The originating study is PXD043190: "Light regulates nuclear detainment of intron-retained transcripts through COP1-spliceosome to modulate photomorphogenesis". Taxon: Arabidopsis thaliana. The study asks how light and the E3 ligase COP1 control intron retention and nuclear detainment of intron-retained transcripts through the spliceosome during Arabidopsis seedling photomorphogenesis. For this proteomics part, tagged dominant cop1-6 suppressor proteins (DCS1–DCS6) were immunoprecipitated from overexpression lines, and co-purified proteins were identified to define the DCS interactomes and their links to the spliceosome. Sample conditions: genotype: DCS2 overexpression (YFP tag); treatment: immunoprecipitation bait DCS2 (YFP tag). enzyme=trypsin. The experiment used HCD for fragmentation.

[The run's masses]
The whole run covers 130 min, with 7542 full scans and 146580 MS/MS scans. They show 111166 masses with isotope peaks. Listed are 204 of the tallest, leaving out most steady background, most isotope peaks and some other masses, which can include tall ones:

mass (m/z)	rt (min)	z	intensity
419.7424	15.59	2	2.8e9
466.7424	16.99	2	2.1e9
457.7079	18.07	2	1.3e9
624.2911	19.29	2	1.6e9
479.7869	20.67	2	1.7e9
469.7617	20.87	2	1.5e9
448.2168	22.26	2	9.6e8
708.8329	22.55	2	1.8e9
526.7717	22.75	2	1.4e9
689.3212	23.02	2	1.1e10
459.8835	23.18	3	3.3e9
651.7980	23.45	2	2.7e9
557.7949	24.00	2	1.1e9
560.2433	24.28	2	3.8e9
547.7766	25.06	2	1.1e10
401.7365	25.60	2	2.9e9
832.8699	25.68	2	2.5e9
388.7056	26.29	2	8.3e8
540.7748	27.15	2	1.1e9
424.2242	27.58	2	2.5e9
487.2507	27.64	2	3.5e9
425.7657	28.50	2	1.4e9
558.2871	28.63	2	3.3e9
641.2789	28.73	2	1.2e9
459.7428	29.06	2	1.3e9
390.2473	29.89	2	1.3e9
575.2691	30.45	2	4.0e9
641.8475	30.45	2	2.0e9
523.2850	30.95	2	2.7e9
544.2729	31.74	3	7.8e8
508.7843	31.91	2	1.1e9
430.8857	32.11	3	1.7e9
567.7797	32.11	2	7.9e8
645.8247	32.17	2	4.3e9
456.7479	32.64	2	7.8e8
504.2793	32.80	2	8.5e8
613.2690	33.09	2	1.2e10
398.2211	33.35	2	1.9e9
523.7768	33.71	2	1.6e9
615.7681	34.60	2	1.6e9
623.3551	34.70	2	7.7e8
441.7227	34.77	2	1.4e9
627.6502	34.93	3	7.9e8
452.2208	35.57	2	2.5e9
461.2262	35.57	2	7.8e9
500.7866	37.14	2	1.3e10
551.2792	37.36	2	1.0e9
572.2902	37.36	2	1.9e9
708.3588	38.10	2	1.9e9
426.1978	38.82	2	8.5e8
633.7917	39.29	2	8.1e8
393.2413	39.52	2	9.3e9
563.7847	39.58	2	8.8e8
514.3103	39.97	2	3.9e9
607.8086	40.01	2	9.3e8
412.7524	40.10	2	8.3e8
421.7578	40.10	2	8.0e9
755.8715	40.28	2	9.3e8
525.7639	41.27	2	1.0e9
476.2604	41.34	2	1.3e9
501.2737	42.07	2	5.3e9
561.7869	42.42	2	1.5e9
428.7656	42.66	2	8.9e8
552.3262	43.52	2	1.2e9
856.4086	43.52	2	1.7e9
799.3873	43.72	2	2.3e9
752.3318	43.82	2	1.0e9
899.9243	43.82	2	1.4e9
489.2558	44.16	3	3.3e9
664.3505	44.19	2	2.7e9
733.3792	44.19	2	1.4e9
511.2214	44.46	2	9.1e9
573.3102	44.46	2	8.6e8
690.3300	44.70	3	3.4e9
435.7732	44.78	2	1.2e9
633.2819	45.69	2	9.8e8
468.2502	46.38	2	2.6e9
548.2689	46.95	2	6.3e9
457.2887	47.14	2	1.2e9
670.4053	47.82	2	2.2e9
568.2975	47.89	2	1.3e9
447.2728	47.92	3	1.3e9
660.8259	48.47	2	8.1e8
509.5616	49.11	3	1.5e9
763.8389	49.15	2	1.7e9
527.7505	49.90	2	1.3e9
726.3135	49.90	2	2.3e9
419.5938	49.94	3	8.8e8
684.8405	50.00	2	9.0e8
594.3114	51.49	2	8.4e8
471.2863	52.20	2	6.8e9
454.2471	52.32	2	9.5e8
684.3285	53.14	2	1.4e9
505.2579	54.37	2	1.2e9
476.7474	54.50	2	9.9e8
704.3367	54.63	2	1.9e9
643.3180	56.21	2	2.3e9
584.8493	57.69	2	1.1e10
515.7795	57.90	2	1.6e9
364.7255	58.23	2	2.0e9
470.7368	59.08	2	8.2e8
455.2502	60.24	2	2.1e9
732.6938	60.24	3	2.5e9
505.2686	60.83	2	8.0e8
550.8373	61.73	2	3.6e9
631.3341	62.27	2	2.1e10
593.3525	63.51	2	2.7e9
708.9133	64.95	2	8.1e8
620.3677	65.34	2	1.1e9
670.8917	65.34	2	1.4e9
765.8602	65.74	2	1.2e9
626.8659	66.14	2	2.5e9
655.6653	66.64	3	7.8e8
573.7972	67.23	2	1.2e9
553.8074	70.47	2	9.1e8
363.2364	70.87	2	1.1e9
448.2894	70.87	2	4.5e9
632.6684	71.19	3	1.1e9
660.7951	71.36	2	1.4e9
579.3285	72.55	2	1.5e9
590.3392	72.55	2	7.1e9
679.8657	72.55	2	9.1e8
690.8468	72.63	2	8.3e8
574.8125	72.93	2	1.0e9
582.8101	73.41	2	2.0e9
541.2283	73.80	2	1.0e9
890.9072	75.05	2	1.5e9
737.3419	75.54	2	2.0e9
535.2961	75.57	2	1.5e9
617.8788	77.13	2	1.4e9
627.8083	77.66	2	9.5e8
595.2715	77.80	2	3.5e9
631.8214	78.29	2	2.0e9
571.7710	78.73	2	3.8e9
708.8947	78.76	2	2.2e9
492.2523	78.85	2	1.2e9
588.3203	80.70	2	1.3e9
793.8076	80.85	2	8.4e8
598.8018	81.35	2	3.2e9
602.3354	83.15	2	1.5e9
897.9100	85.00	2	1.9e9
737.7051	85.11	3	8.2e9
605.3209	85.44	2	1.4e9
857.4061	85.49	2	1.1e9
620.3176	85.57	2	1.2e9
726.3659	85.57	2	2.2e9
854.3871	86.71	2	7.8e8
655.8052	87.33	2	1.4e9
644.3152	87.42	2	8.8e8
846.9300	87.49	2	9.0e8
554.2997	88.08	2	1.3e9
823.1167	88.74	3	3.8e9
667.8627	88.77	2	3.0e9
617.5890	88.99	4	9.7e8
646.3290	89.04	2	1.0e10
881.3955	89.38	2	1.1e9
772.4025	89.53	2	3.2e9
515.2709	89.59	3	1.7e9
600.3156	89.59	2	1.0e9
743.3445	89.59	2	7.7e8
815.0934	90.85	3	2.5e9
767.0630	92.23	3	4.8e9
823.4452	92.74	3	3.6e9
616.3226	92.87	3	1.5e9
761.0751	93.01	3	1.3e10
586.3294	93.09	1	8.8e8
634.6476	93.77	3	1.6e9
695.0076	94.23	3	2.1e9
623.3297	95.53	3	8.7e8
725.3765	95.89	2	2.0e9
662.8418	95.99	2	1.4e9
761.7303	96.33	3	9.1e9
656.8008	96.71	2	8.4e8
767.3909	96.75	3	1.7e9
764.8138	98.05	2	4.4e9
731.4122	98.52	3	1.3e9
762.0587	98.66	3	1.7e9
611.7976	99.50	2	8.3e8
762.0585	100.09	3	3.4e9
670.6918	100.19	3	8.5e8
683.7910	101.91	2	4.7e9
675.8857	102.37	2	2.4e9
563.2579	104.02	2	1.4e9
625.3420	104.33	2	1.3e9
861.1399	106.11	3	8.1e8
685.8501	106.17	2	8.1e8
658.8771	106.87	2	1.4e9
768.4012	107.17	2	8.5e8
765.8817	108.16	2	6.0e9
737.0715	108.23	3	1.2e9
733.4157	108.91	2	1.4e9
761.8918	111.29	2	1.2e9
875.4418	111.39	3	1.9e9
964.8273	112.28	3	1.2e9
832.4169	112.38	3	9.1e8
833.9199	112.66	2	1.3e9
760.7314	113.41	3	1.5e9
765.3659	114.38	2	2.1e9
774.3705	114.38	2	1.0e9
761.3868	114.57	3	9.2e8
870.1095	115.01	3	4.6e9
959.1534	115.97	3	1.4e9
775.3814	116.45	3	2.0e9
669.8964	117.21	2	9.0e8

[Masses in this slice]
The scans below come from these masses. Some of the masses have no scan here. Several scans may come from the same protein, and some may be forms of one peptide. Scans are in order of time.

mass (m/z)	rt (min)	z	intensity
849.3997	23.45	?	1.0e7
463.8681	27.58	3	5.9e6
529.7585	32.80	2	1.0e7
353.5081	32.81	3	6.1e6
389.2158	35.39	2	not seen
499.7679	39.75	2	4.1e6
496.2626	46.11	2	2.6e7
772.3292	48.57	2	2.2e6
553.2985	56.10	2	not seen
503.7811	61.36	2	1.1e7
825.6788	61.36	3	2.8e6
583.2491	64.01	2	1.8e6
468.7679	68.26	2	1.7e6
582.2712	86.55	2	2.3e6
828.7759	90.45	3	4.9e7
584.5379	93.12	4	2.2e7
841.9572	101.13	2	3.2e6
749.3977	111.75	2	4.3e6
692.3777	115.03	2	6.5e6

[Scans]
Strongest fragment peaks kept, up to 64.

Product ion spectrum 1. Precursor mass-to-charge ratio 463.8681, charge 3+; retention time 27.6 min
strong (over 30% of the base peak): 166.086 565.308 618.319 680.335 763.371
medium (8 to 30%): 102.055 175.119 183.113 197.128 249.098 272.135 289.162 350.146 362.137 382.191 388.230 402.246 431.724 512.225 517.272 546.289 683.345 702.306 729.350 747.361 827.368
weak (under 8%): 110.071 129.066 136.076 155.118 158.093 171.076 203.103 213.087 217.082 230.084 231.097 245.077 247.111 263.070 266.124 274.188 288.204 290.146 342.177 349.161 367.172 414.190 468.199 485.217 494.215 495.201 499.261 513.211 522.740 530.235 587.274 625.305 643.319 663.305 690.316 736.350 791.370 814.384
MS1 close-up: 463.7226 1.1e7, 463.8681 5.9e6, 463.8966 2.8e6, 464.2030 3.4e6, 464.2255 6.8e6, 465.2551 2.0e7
Annotated peaks: 102.055 imm. E | 110.071 imm. H | 158.093 y1-17 | 175.119 y1 | 217.082 b2 | 288.204 y2 | 342.177 y5(2+) | 522.740 y8(2+) | 546.289 y4 | 587.274 y9(2+) | 683.345 y5 | 814.384 y6
Interpretation: TDETEMHEELR
Estimated probability: 0.90
From: UDP-sulfoquinovose synthase, chloroplastic (SQD1, O48917)
Likely co-fragmented peptide: QHTYIETENVR/3 at m/z 463.90, with 266.124 b2 | 274.188 y2 | 367.172 b3 | 388.230 y3 | 517.272 y4 | 530.235 b4 | 618.319 y5 | 643.319 b5 | 747.361 y6

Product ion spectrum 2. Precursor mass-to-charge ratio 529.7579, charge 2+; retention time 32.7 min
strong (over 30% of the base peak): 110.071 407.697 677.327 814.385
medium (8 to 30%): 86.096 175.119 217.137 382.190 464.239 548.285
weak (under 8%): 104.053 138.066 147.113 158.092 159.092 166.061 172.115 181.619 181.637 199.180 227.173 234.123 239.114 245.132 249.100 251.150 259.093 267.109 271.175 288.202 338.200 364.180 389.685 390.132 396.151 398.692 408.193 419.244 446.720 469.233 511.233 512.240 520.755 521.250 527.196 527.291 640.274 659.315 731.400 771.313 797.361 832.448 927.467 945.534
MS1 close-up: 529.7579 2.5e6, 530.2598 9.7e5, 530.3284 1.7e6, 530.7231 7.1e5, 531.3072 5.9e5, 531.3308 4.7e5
Annotated peaks: 86.096 imm. L/I | 104.053 imm. M | 110.071 imm. H | 158.092 y1-17 | 175.119 y1 | 217.137 a2 | 239.114 int HE-28 | 245.132 b2 | 249.100 int HE-18 | 251.150 int LH | 259.093 int EE | 267.109 int HE | 271.175 y2-17 | 288.202 y2 | 364.180 b3-18 | 382.190 b3 | 390.132 int EEM | 396.151 int HEE | 398.692 y6-18(2+) | 407.697 y6(2+) | 419.244 y3 | 464.239 y7(2+) | 511.233 b4 | 520.755 precursor-18(2+) | 521.250 precursor-17(2+) | 548.285 y4 | 640.274 b5 | 659.315 y5-18 | 677.327 y5 | 771.313 b6 | 797.361 y6-17 | 814.385 y6 | 927.467 y7
Interpretation: MLHEEMIR
Estimated probability: 0.99
From: Ycf3-interacting protein 1, chloroplastic (Y3IP1, Q9LU01)

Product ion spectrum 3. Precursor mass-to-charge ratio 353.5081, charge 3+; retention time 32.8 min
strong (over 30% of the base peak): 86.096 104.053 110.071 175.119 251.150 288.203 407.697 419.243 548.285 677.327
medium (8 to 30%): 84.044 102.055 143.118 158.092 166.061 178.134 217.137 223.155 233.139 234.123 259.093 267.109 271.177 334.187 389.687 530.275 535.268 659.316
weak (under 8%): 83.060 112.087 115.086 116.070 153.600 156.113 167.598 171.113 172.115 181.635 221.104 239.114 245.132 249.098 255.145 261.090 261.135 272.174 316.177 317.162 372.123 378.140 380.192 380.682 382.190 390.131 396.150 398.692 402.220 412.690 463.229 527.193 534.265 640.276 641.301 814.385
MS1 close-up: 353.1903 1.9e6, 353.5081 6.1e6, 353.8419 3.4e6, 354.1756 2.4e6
The same neutral mass as scan 2, in a different charge state and at about the same time. The peaks in common include that scan's b5, y1, y2, y3, y4, y5, y6 and y6(2+).
Annotated peaks: 84.044 imm. E-18 | 86.096 imm. L/I | 102.055 imm. E | 104.053 imm. M | 110.071 imm. H | 112.087 imm. R-17 | 158.092 y1-17 | 175.119 y1 | 217.137 a2 | 223.155 int LH-28 | 239.114 int HE-28 | 245.132 b2 | 249.098 int HE-18 | 251.150 int LH | 259.093 int EE | 261.090 int EM | 267.109 int HE | 271.177 y2-17 | 288.203 y2 | 372.123 int EEM-18 | 378.140 int HEE-18 | 380.192 int LHE | 382.190 b3 | 390.131 int EEM | 396.150 int HEE | 398.692 y6-18(2+) | 402.220 y3-17 | 407.697 y6(2+) | 419.243 y3 | 527.193 int HEEM | 530.275 y4-18 | 548.285 y4 | 640.276 b5 | 659.316 y5-18 | 677.327 y5 | 814.385 y6
Interpretation: MLHEEMIR
Estimated probability: 0.99
From: Ycf3-interacting protein 1, chloroplastic (Y3IP1, Q9LU01)

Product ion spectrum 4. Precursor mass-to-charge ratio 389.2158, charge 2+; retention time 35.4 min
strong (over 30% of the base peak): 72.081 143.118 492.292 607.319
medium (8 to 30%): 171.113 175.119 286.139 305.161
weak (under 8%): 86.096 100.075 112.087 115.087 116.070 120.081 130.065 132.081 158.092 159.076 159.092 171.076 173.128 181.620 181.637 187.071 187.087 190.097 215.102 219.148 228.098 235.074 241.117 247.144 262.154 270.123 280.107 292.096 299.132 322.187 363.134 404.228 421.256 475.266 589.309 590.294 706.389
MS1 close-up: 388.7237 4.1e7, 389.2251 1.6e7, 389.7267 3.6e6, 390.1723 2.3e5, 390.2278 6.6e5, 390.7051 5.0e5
Annotated peaks: 72.081 imm. V | 86.096 imm. L/I | 112.087 imm. R-17 | 120.081 imm. F | 143.118 a2 | 158.092 y1-17 | 159.076 int AD-28 | 171.113 b2 | 175.119 y1 | 187.071 int AD | 286.139 b3 | 475.266 y4-17 | 492.292 y4 | 589.309 y5-18 | 590.294 y5-17 | 607.319 y5
Interpretation: VADLFGR
Estimated probability: 0.55
Other possibilities: VADLGFR, probability 0.05
These differ by one swap of neighbours.
From: Glycosyl hydrolase family protein (BGLC3, A0A1P8B9U3), if the peptide is right

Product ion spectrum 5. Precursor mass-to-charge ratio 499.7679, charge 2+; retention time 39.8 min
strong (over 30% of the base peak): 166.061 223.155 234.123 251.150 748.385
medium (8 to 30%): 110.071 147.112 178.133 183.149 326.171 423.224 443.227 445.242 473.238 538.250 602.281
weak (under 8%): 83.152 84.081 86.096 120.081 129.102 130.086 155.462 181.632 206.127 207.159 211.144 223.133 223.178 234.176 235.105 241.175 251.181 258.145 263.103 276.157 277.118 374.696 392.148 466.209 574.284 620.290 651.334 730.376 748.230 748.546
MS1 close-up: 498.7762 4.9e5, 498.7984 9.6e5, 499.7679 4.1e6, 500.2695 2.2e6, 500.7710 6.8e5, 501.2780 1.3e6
Annotated peaks: 84.081 imm. K-17 | 86.096 imm. L/I | 110.071 imm. H | 120.081 imm. F | 129.102 y1-18 | 130.086 y1-17 | 147.112 y1 | 183.149 int PI-28 | 211.144 int PI | 223.155 a2 | 251.150 b2 | 258.145 y2-18 | 263.103 int DF | 276.157 y2 | 277.118 int FE | 326.171 y5(2+) | 374.696 y6(2+) | 392.148 int DFE | 423.224 y3 | 443.227 y7(2+) | 473.238 int PIDF | 538.250 y4 | 602.281 int PIDFE | 651.334 y5 | 730.376 y6-18 | 748.385 y6
Interpretation: LHPIDFEK
Estimated probability: 0.99
From: Uroporphyrinogen decarboxylase 1, chloroplastic (HEME1, Q93ZB6)

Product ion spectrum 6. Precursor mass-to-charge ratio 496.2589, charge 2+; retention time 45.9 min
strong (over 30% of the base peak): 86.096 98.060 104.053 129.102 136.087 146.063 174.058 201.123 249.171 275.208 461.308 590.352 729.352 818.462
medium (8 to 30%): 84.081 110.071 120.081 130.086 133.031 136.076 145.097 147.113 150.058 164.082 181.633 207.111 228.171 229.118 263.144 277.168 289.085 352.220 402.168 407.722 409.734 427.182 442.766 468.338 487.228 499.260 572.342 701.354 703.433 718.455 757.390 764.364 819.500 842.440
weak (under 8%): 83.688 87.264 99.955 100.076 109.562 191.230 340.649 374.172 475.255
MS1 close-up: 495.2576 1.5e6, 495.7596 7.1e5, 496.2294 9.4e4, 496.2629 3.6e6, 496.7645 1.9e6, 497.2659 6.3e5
Annotated peaks: 84.081 imm. K-17 | 86.096 imm. L/I | 104.053 imm. M | 129.102 y1-18 | 130.086 y1-17 | 146.063 a1 | 147.113 y1 | 174.058 b1 | 201.123 int DL-28 | 228.171 int VK | 229.118 int DL | 275.208 y2 | 289.085 b2 | 352.220 y6(2+) | 374.172 a3 | 402.168 b3 | 409.734 y7(2+) | 461.308 y4 | 572.342 y5-18 | 590.352 y5 | 703.433 y6 | 818.462 y7
Interpretation: [Acetyl]-MDLESVKK
Estimated probability: 0.99
From: hypothetical protein (At1g04290, A0A178W7W7)

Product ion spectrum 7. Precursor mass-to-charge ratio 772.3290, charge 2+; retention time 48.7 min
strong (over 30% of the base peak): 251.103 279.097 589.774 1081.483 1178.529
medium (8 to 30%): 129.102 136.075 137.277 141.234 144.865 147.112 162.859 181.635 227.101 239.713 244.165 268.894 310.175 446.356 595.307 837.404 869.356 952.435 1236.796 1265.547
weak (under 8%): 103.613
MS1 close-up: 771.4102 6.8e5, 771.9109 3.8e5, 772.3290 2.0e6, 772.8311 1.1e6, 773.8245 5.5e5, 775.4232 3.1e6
Annotated peaks: 129.102 y1-18 | 136.075 imm. Y | 147.112 y1 | 227.101 int PE | 251.103 a2 | 279.097 b2 | 310.175 y2 | 589.774 y10(2+) | 595.307 y5 | 837.404 y7 | 952.435 y8 | 1081.483 y9 | 1178.529 y10 | 1265.547 y11
Interpretation: DYSPEDNQGLDYK
Estimated probability: 0.99
From: Uncharacterized protein At5g50100, chloroplastic (At5g50100, Q8W485)

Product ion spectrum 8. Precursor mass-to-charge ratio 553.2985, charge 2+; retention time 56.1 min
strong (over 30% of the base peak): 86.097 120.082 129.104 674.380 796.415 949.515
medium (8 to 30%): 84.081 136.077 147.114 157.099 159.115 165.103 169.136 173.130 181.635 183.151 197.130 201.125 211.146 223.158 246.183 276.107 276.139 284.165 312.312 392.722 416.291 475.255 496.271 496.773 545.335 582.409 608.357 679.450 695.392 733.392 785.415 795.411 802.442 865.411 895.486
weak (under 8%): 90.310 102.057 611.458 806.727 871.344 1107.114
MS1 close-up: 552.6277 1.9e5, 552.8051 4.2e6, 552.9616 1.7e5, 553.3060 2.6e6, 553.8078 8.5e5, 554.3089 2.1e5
Annotated peaks: 84.081 imm. K-17 | 86.097 imm. L/I | 102.057 imm. E | 120.082 imm. F | 129.104 a2 | 147.114 y1 | 157.099 b2 | 246.183 y2 | 276.139 int FQ | 392.722 y7-18(2+) | 416.291 y4 | 475.255 y8(2+) | 545.335 y5 | 674.380 y6 | 785.415 y7-17 | 802.442 y7 | 949.515 y8
Interpretation: GVFQEEGIVK
Estimated probability: 0.95
From: 5-oxoprolinase 1 (OXP1, Q9FIZ7)

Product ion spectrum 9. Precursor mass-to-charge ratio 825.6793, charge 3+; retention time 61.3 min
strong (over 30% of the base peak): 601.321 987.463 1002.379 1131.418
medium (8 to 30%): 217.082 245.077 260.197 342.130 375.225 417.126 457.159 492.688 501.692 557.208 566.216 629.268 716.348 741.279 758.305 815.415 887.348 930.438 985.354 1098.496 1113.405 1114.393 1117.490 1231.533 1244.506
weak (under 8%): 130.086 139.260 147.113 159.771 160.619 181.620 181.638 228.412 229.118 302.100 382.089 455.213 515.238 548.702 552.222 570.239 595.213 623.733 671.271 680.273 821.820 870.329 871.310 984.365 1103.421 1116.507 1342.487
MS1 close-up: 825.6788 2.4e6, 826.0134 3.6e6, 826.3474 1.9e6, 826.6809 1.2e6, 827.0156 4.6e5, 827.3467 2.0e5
Annotated peaks: 130.086 y1-17 | 147.113 y1 | 217.082 int DE-28 | 229.118 int ID | 245.077 int DE | 260.197 y2 | 302.100 int DEG | 342.130 int DPE | 375.225 y3 | 417.126 int DEGD | 455.213 int PEDL | 457.159 int DPED | 492.688 b8-18(2+) | 501.692 b8(2+) | 557.208 b9-18(2+) | 566.216 b9(2+) | 601.321 y5 | 629.268 b5 | 671.271 b11-18(2+) | 680.273 b11(2+) | 716.348 y6 | 741.279 b6-17 | 758.305 b6 | 815.415 y7 | 821.820 b14-18(2+) | 870.329 b7-17 | 887.348 b7 | 930.438 y8 | 984.365 b8-18 | 985.354 b8-17 | 987.463 y9 | 1002.379 b8 | 1098.496 y10-18 | 1103.421 a9 | 1113.405 b9-18 | 1114.393 b9-17 | 1116.507 y10 | 1131.418 b9 | 1231.533 y11 | 1244.506 b10 | 1342.487 b11-17
Interpretation: QNRDDEEDEIDEGDVDPEDLK
Estimated probability: 0.99
From: Ycf3-interacting protein 1, chloroplastic (Y3IP1, Q9LU01)

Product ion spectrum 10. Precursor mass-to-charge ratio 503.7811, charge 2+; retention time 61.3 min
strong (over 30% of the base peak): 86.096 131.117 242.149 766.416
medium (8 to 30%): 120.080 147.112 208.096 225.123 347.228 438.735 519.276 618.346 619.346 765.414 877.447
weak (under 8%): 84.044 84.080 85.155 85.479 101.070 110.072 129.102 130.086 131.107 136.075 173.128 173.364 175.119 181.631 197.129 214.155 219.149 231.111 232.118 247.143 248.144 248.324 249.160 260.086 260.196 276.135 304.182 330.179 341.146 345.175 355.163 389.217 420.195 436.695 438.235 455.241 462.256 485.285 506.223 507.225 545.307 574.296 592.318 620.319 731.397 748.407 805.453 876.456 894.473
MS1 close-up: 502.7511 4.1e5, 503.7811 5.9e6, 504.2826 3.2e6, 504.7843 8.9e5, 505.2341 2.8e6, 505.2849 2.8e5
Annotated peaks: 84.044 imm. Q-17 | 84.080 imm. K-17 | 86.096 imm. L/I | 101.070 imm. Q | 120.080 imm. F | 129.102 y1-18 | 130.086 y1-17 | 147.112 y1 | 214.155 a2 | 219.149 int FV-28 | 225.123 b2-17 | 242.149 b2 | 247.143 int FV | 260.086 int GDS | 260.196 y2 | 276.135 int QF | 347.228 y3 | 389.217 b3 | 438.235 y8-18(2+) | 462.256 y4 | 519.276 y5 | 545.307 b5 | 618.346 y6 | 765.414 y7
Interpretation: LQFVGDSLK
Estimated probability: 0.99
From: Uroporphyrinogen decarboxylase 1, chloroplastic (HEME1, Q93ZB6)

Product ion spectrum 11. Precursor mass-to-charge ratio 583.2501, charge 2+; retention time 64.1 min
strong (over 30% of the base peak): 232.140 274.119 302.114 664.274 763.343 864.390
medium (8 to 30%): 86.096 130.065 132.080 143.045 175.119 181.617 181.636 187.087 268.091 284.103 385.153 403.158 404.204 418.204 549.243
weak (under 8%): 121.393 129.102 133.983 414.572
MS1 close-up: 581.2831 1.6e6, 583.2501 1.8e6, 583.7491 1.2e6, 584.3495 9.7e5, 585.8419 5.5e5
Annotated peaks: 175.119 y1 | 232.140 y2 | 274.119 a2 | 284.103 b2-18 | 302.114 b2 | 385.153 b3-18 | 403.158 b3 | 418.204 y4 | 549.243 y5 | 664.274 y6 | 763.343 y7 | 864.390 y8
Interpretation: DWTVDMADGR
Estimated probability: 0.99
From: Uroporphyrinogen decarboxylase 1, chloroplastic (HEME1, Q93ZB6)

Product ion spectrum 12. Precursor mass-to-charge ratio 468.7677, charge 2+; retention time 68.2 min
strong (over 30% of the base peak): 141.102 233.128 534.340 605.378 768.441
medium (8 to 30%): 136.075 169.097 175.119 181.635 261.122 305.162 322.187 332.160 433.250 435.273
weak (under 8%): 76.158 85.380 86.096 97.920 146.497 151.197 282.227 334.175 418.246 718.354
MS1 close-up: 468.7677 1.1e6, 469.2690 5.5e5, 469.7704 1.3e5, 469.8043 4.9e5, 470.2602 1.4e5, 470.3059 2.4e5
Annotated peaks: 86.096 imm. L/I | 136.075 imm. Y | 141.102 a2 | 169.097 b2 | 175.119 y1 | 233.128 int PY-28 | 261.122 int PY | 305.162 y2-17 | 322.187 y2 | 332.160 b3 | 334.175 int YAV | 418.246 y3-17 | 433.250 y7(2+) | 435.273 y3 | 534.340 y4 | 605.378 y5 | 768.441 y6
Interpretation: APYAVIFR
Estimated probability: 0.99
From: Probable metal-nicotianamine transporter YSL6 (YSL6, Q6R3K6)

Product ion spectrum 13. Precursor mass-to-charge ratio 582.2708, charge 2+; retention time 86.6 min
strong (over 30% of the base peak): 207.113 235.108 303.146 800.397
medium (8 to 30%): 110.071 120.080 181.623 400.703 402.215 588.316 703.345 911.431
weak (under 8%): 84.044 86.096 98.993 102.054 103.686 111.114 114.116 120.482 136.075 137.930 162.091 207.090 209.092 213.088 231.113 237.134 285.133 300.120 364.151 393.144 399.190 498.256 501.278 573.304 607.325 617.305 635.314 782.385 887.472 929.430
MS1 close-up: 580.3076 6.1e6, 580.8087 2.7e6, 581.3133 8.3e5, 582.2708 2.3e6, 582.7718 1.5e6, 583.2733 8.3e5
Annotated peaks: 84.044 imm. E-18 | 102.054 imm. E | 110.071 imm. H | 120.080 imm. F | 207.113 a2 | 213.088 int PD | 235.108 b2 | 237.134 int VH | 285.133 y2-18 | 300.120 int PDS | 303.146 y2 | 364.151 b3 | 399.190 int PDSV | 400.703 y7(2+) | 402.215 y3 | 498.256 int PDSVV | 501.278 y4 | 588.316 y5 | 635.314 int PDSVVH | 703.345 y6 | 782.385 y7-18 | 800.397 y7 | 911.431 y8-18 | 929.430 y8
Interpretation: SFEPDSVVHF
Estimated probability: 0.99
From: UDP-sulfoquinovose synthase, chloroplastic (SQD1, O48917)

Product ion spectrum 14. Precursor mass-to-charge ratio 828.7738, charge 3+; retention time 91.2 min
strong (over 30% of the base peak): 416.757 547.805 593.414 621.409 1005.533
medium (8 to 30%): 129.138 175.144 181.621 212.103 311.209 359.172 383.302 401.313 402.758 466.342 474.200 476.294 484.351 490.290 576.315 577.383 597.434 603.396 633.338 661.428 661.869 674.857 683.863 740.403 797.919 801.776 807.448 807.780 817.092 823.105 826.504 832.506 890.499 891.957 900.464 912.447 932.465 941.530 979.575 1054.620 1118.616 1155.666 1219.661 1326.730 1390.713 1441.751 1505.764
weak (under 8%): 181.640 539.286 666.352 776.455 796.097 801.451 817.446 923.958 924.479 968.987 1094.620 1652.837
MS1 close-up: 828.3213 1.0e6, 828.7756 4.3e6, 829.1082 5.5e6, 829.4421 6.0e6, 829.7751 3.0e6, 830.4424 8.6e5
Annotated peaks: no ion series assigned
Interpretation: unassigned

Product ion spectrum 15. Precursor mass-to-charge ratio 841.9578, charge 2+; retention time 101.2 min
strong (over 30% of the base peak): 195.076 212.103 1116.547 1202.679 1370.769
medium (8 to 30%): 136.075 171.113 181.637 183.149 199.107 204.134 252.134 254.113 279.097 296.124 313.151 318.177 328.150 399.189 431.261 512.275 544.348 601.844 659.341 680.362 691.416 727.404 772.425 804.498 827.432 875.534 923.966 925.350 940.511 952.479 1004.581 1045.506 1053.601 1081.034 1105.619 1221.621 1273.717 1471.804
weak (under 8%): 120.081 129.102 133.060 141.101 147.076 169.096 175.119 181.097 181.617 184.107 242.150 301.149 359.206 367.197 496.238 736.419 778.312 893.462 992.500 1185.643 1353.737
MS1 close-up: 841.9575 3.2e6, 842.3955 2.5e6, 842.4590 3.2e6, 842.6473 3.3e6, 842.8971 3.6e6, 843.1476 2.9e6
Annotated peaks: 120.081 imm. F | 129.102 y1-18 | 141.101 int PA-28 | 169.096 int PA | 171.113 int PT-28 | 181.097 int PT-18 | 184.107 a2 | 195.076 b2-17 | 199.107 int PT | 204.134 y2 | 212.103 b2 | 296.124 b3-17 | 301.149 y3-17 | 313.151 b3 | 318.177 y3 | 328.150 int PTE | 367.197 int PTPA | 399.189 int APTE | 431.261 y4 | 496.238 int PAPTE | 512.275 int PTEAL | 544.348 y5 | 601.844 y11(2+) | 659.341 int PTEALF | 691.416 y6 | 727.404 y14-18(2+) | 736.419 y14(2+) | 804.498 y7 | 875.534 y8 | 992.500 b10 | 1004.581 y9 | 1105.619 y10 | 1185.643 y11-17 | 1202.679 y11 | 1273.717 y12 | 1353.737 y13-17 | 1370.769 y13 | 1471.804 y14
Interpretation: NPTPAPTEALFLLNGK
Estimated probability: 0.99
From: Probable plastid-lipid-associated protein 2, chloroplastic (PAP2, O49629)

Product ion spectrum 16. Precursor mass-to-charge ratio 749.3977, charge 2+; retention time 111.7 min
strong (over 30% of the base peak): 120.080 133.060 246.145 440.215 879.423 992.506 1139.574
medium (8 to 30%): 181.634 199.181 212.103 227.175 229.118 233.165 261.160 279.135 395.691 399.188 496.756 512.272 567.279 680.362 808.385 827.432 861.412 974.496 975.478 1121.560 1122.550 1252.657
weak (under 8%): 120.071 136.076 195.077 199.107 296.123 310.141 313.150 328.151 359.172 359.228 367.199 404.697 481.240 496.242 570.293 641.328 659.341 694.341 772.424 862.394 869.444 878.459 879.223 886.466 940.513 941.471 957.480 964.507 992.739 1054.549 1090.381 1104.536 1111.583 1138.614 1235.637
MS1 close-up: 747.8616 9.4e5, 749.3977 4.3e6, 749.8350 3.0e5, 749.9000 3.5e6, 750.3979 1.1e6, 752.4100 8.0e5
Compared with scan 15, this peptide measures about 185.12 Da lighter. Recurring here: scan 15's b2, b3 and b10. Moved by the same mass: scan 15's y3 to 133.060 (y1 here), y4 to 246.145 (y2 here), y5 to 359.228 (y3 here).
Annotated peaks: 120.080 imm. F | 133.060 y1 | 195.077 b2-17 | 199.107 int PT | 199.181 int LL-28 | 212.103 b2 | 227.175 int LL | 229.118 y2-17 | 233.165 int LF-28 | 246.145 y2 | 261.160 int LF | 296.123 b3-17 | 310.141 int PTE-18 | 313.150 b3 | 328.151 int PTE | 359.228 y3 | 367.199 int PTPA | 399.188 int APTE | 481.240 b5 | 496.242 int PAPTE | 512.272 int PTEAL | 567.279 int PAPTEA | 659.341 int PTEALF | 808.385 b8 | 861.412 b9-18 | 862.394 b9-17 | 879.423 b9 | 964.507 a10 | 974.496 b10-18 | 975.478 b10-17 | 992.506 b10 | 1111.583 a11 | 1121.560 b11-18 | 1122.550 b11-17 | 1139.574 b11 | 1235.637 b12-17 | 1252.657 b12
Interpretation: NPTPAPTEALFLLN
Estimated probability: 0.99
From: Probable plastid-lipid-associated protein 2, chloroplastic (PAP2, O49629)

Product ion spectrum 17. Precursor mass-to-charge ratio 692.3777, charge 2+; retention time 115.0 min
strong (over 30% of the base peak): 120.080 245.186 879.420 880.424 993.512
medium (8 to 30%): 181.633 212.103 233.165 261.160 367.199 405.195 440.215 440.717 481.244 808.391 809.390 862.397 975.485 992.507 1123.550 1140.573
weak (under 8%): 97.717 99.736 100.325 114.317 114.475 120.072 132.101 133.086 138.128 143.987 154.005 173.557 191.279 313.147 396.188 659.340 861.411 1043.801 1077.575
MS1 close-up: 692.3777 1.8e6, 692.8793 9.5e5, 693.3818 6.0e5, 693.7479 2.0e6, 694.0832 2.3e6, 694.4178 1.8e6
Against scan 16, the neutral mass is about 114.04 Da lighter. Recurring here: that scan's b2, b3, b5, b8, b9 and b10. Moved by the same mass: scan 16's y2 to 132.101 (y1 here), y3 to 245.186 (y2 here).
Annotated peaks: 120.080 imm. F | 132.101 y1 | 212.103 b2 | 233.165 int LF-28 | 245.186 y2 | 261.160 int LF | 313.147 b3 | 367.199 int PTPA | 481.244 b5 | 659.340 int PTEALF | 808.391 b8 | 861.411 b9-18 | 862.397 b9-17 | 879.420 b9 | 975.485 b10-17 | 992.507 b10
Interpretation: NPTPAPTEALFLL
Estimated probability: 0.99
From: Probable plastid-lipid-associated protein 2, chloroplastic (PAP2, O49629)

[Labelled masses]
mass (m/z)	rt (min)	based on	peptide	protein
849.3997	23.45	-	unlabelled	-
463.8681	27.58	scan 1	TDETEMHEELR	SQD1
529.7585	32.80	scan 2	MLHEEMIR	Y3IP1
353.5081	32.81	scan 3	MLHEEMIR	Y3IP1
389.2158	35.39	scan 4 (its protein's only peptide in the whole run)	VADLFGR (uncertain)	BGLC3, if the peptide is right (rests on one peptide)
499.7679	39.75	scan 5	LHPIDFEK	HEME1
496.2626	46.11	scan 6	[Acetyl]-MDLESVKK	hypothetical protein (A0A178W7W7)
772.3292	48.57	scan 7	DYSPEDNQGLDYK	At5g50100
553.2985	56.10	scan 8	GVFQEEGIVK	OXP1
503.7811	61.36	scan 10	LQFVGDSLK	HEME1
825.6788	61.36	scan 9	QNRDDEEDEIDEGDVDPEDLK	Y3IP1
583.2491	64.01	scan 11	DWTVDMADGR	HEME1
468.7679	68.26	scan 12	APYAVIFR	YSL6
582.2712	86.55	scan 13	SFEPDSVVHF	SQD1
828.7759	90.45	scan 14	unlabelled	-
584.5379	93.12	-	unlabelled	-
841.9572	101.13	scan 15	NPTPAPTEALFLLNGK	PAP2
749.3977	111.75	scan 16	NPTPAPTEALFLLN	PAP2
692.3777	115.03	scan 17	NPTPAPTEALFLL	PAP2

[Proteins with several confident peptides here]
- Scans 1 and 13: 2 peptides of UDP-sulfoquinovose synthase, chloroplastic (SQD1, O48917). These scans cover residues 171-180 and 300-310 of its 477 residues.
- Scans 2, 3 and 9: 2 peptides of Ycf3-interacting protein 1, chloroplastic (Y3IP1, Q9LU01). These scans cover residues 88-108 and 183-190 of its 280 residues.
- Scans 5, 10 and 11: 3 peptides of Uroporphyrinogen decarboxylase 1, chloroplastic (HEME1, Q93ZB6). These scans cover residues 165-181 and 320-329 of its 418 residues.
- Scans 15, 16 and 17: 3 peptides of Probable plastid-lipid-associated protein 2, chloroplastic (PAP2, O49629). These scans cover residues 122-137 of its 310 residues.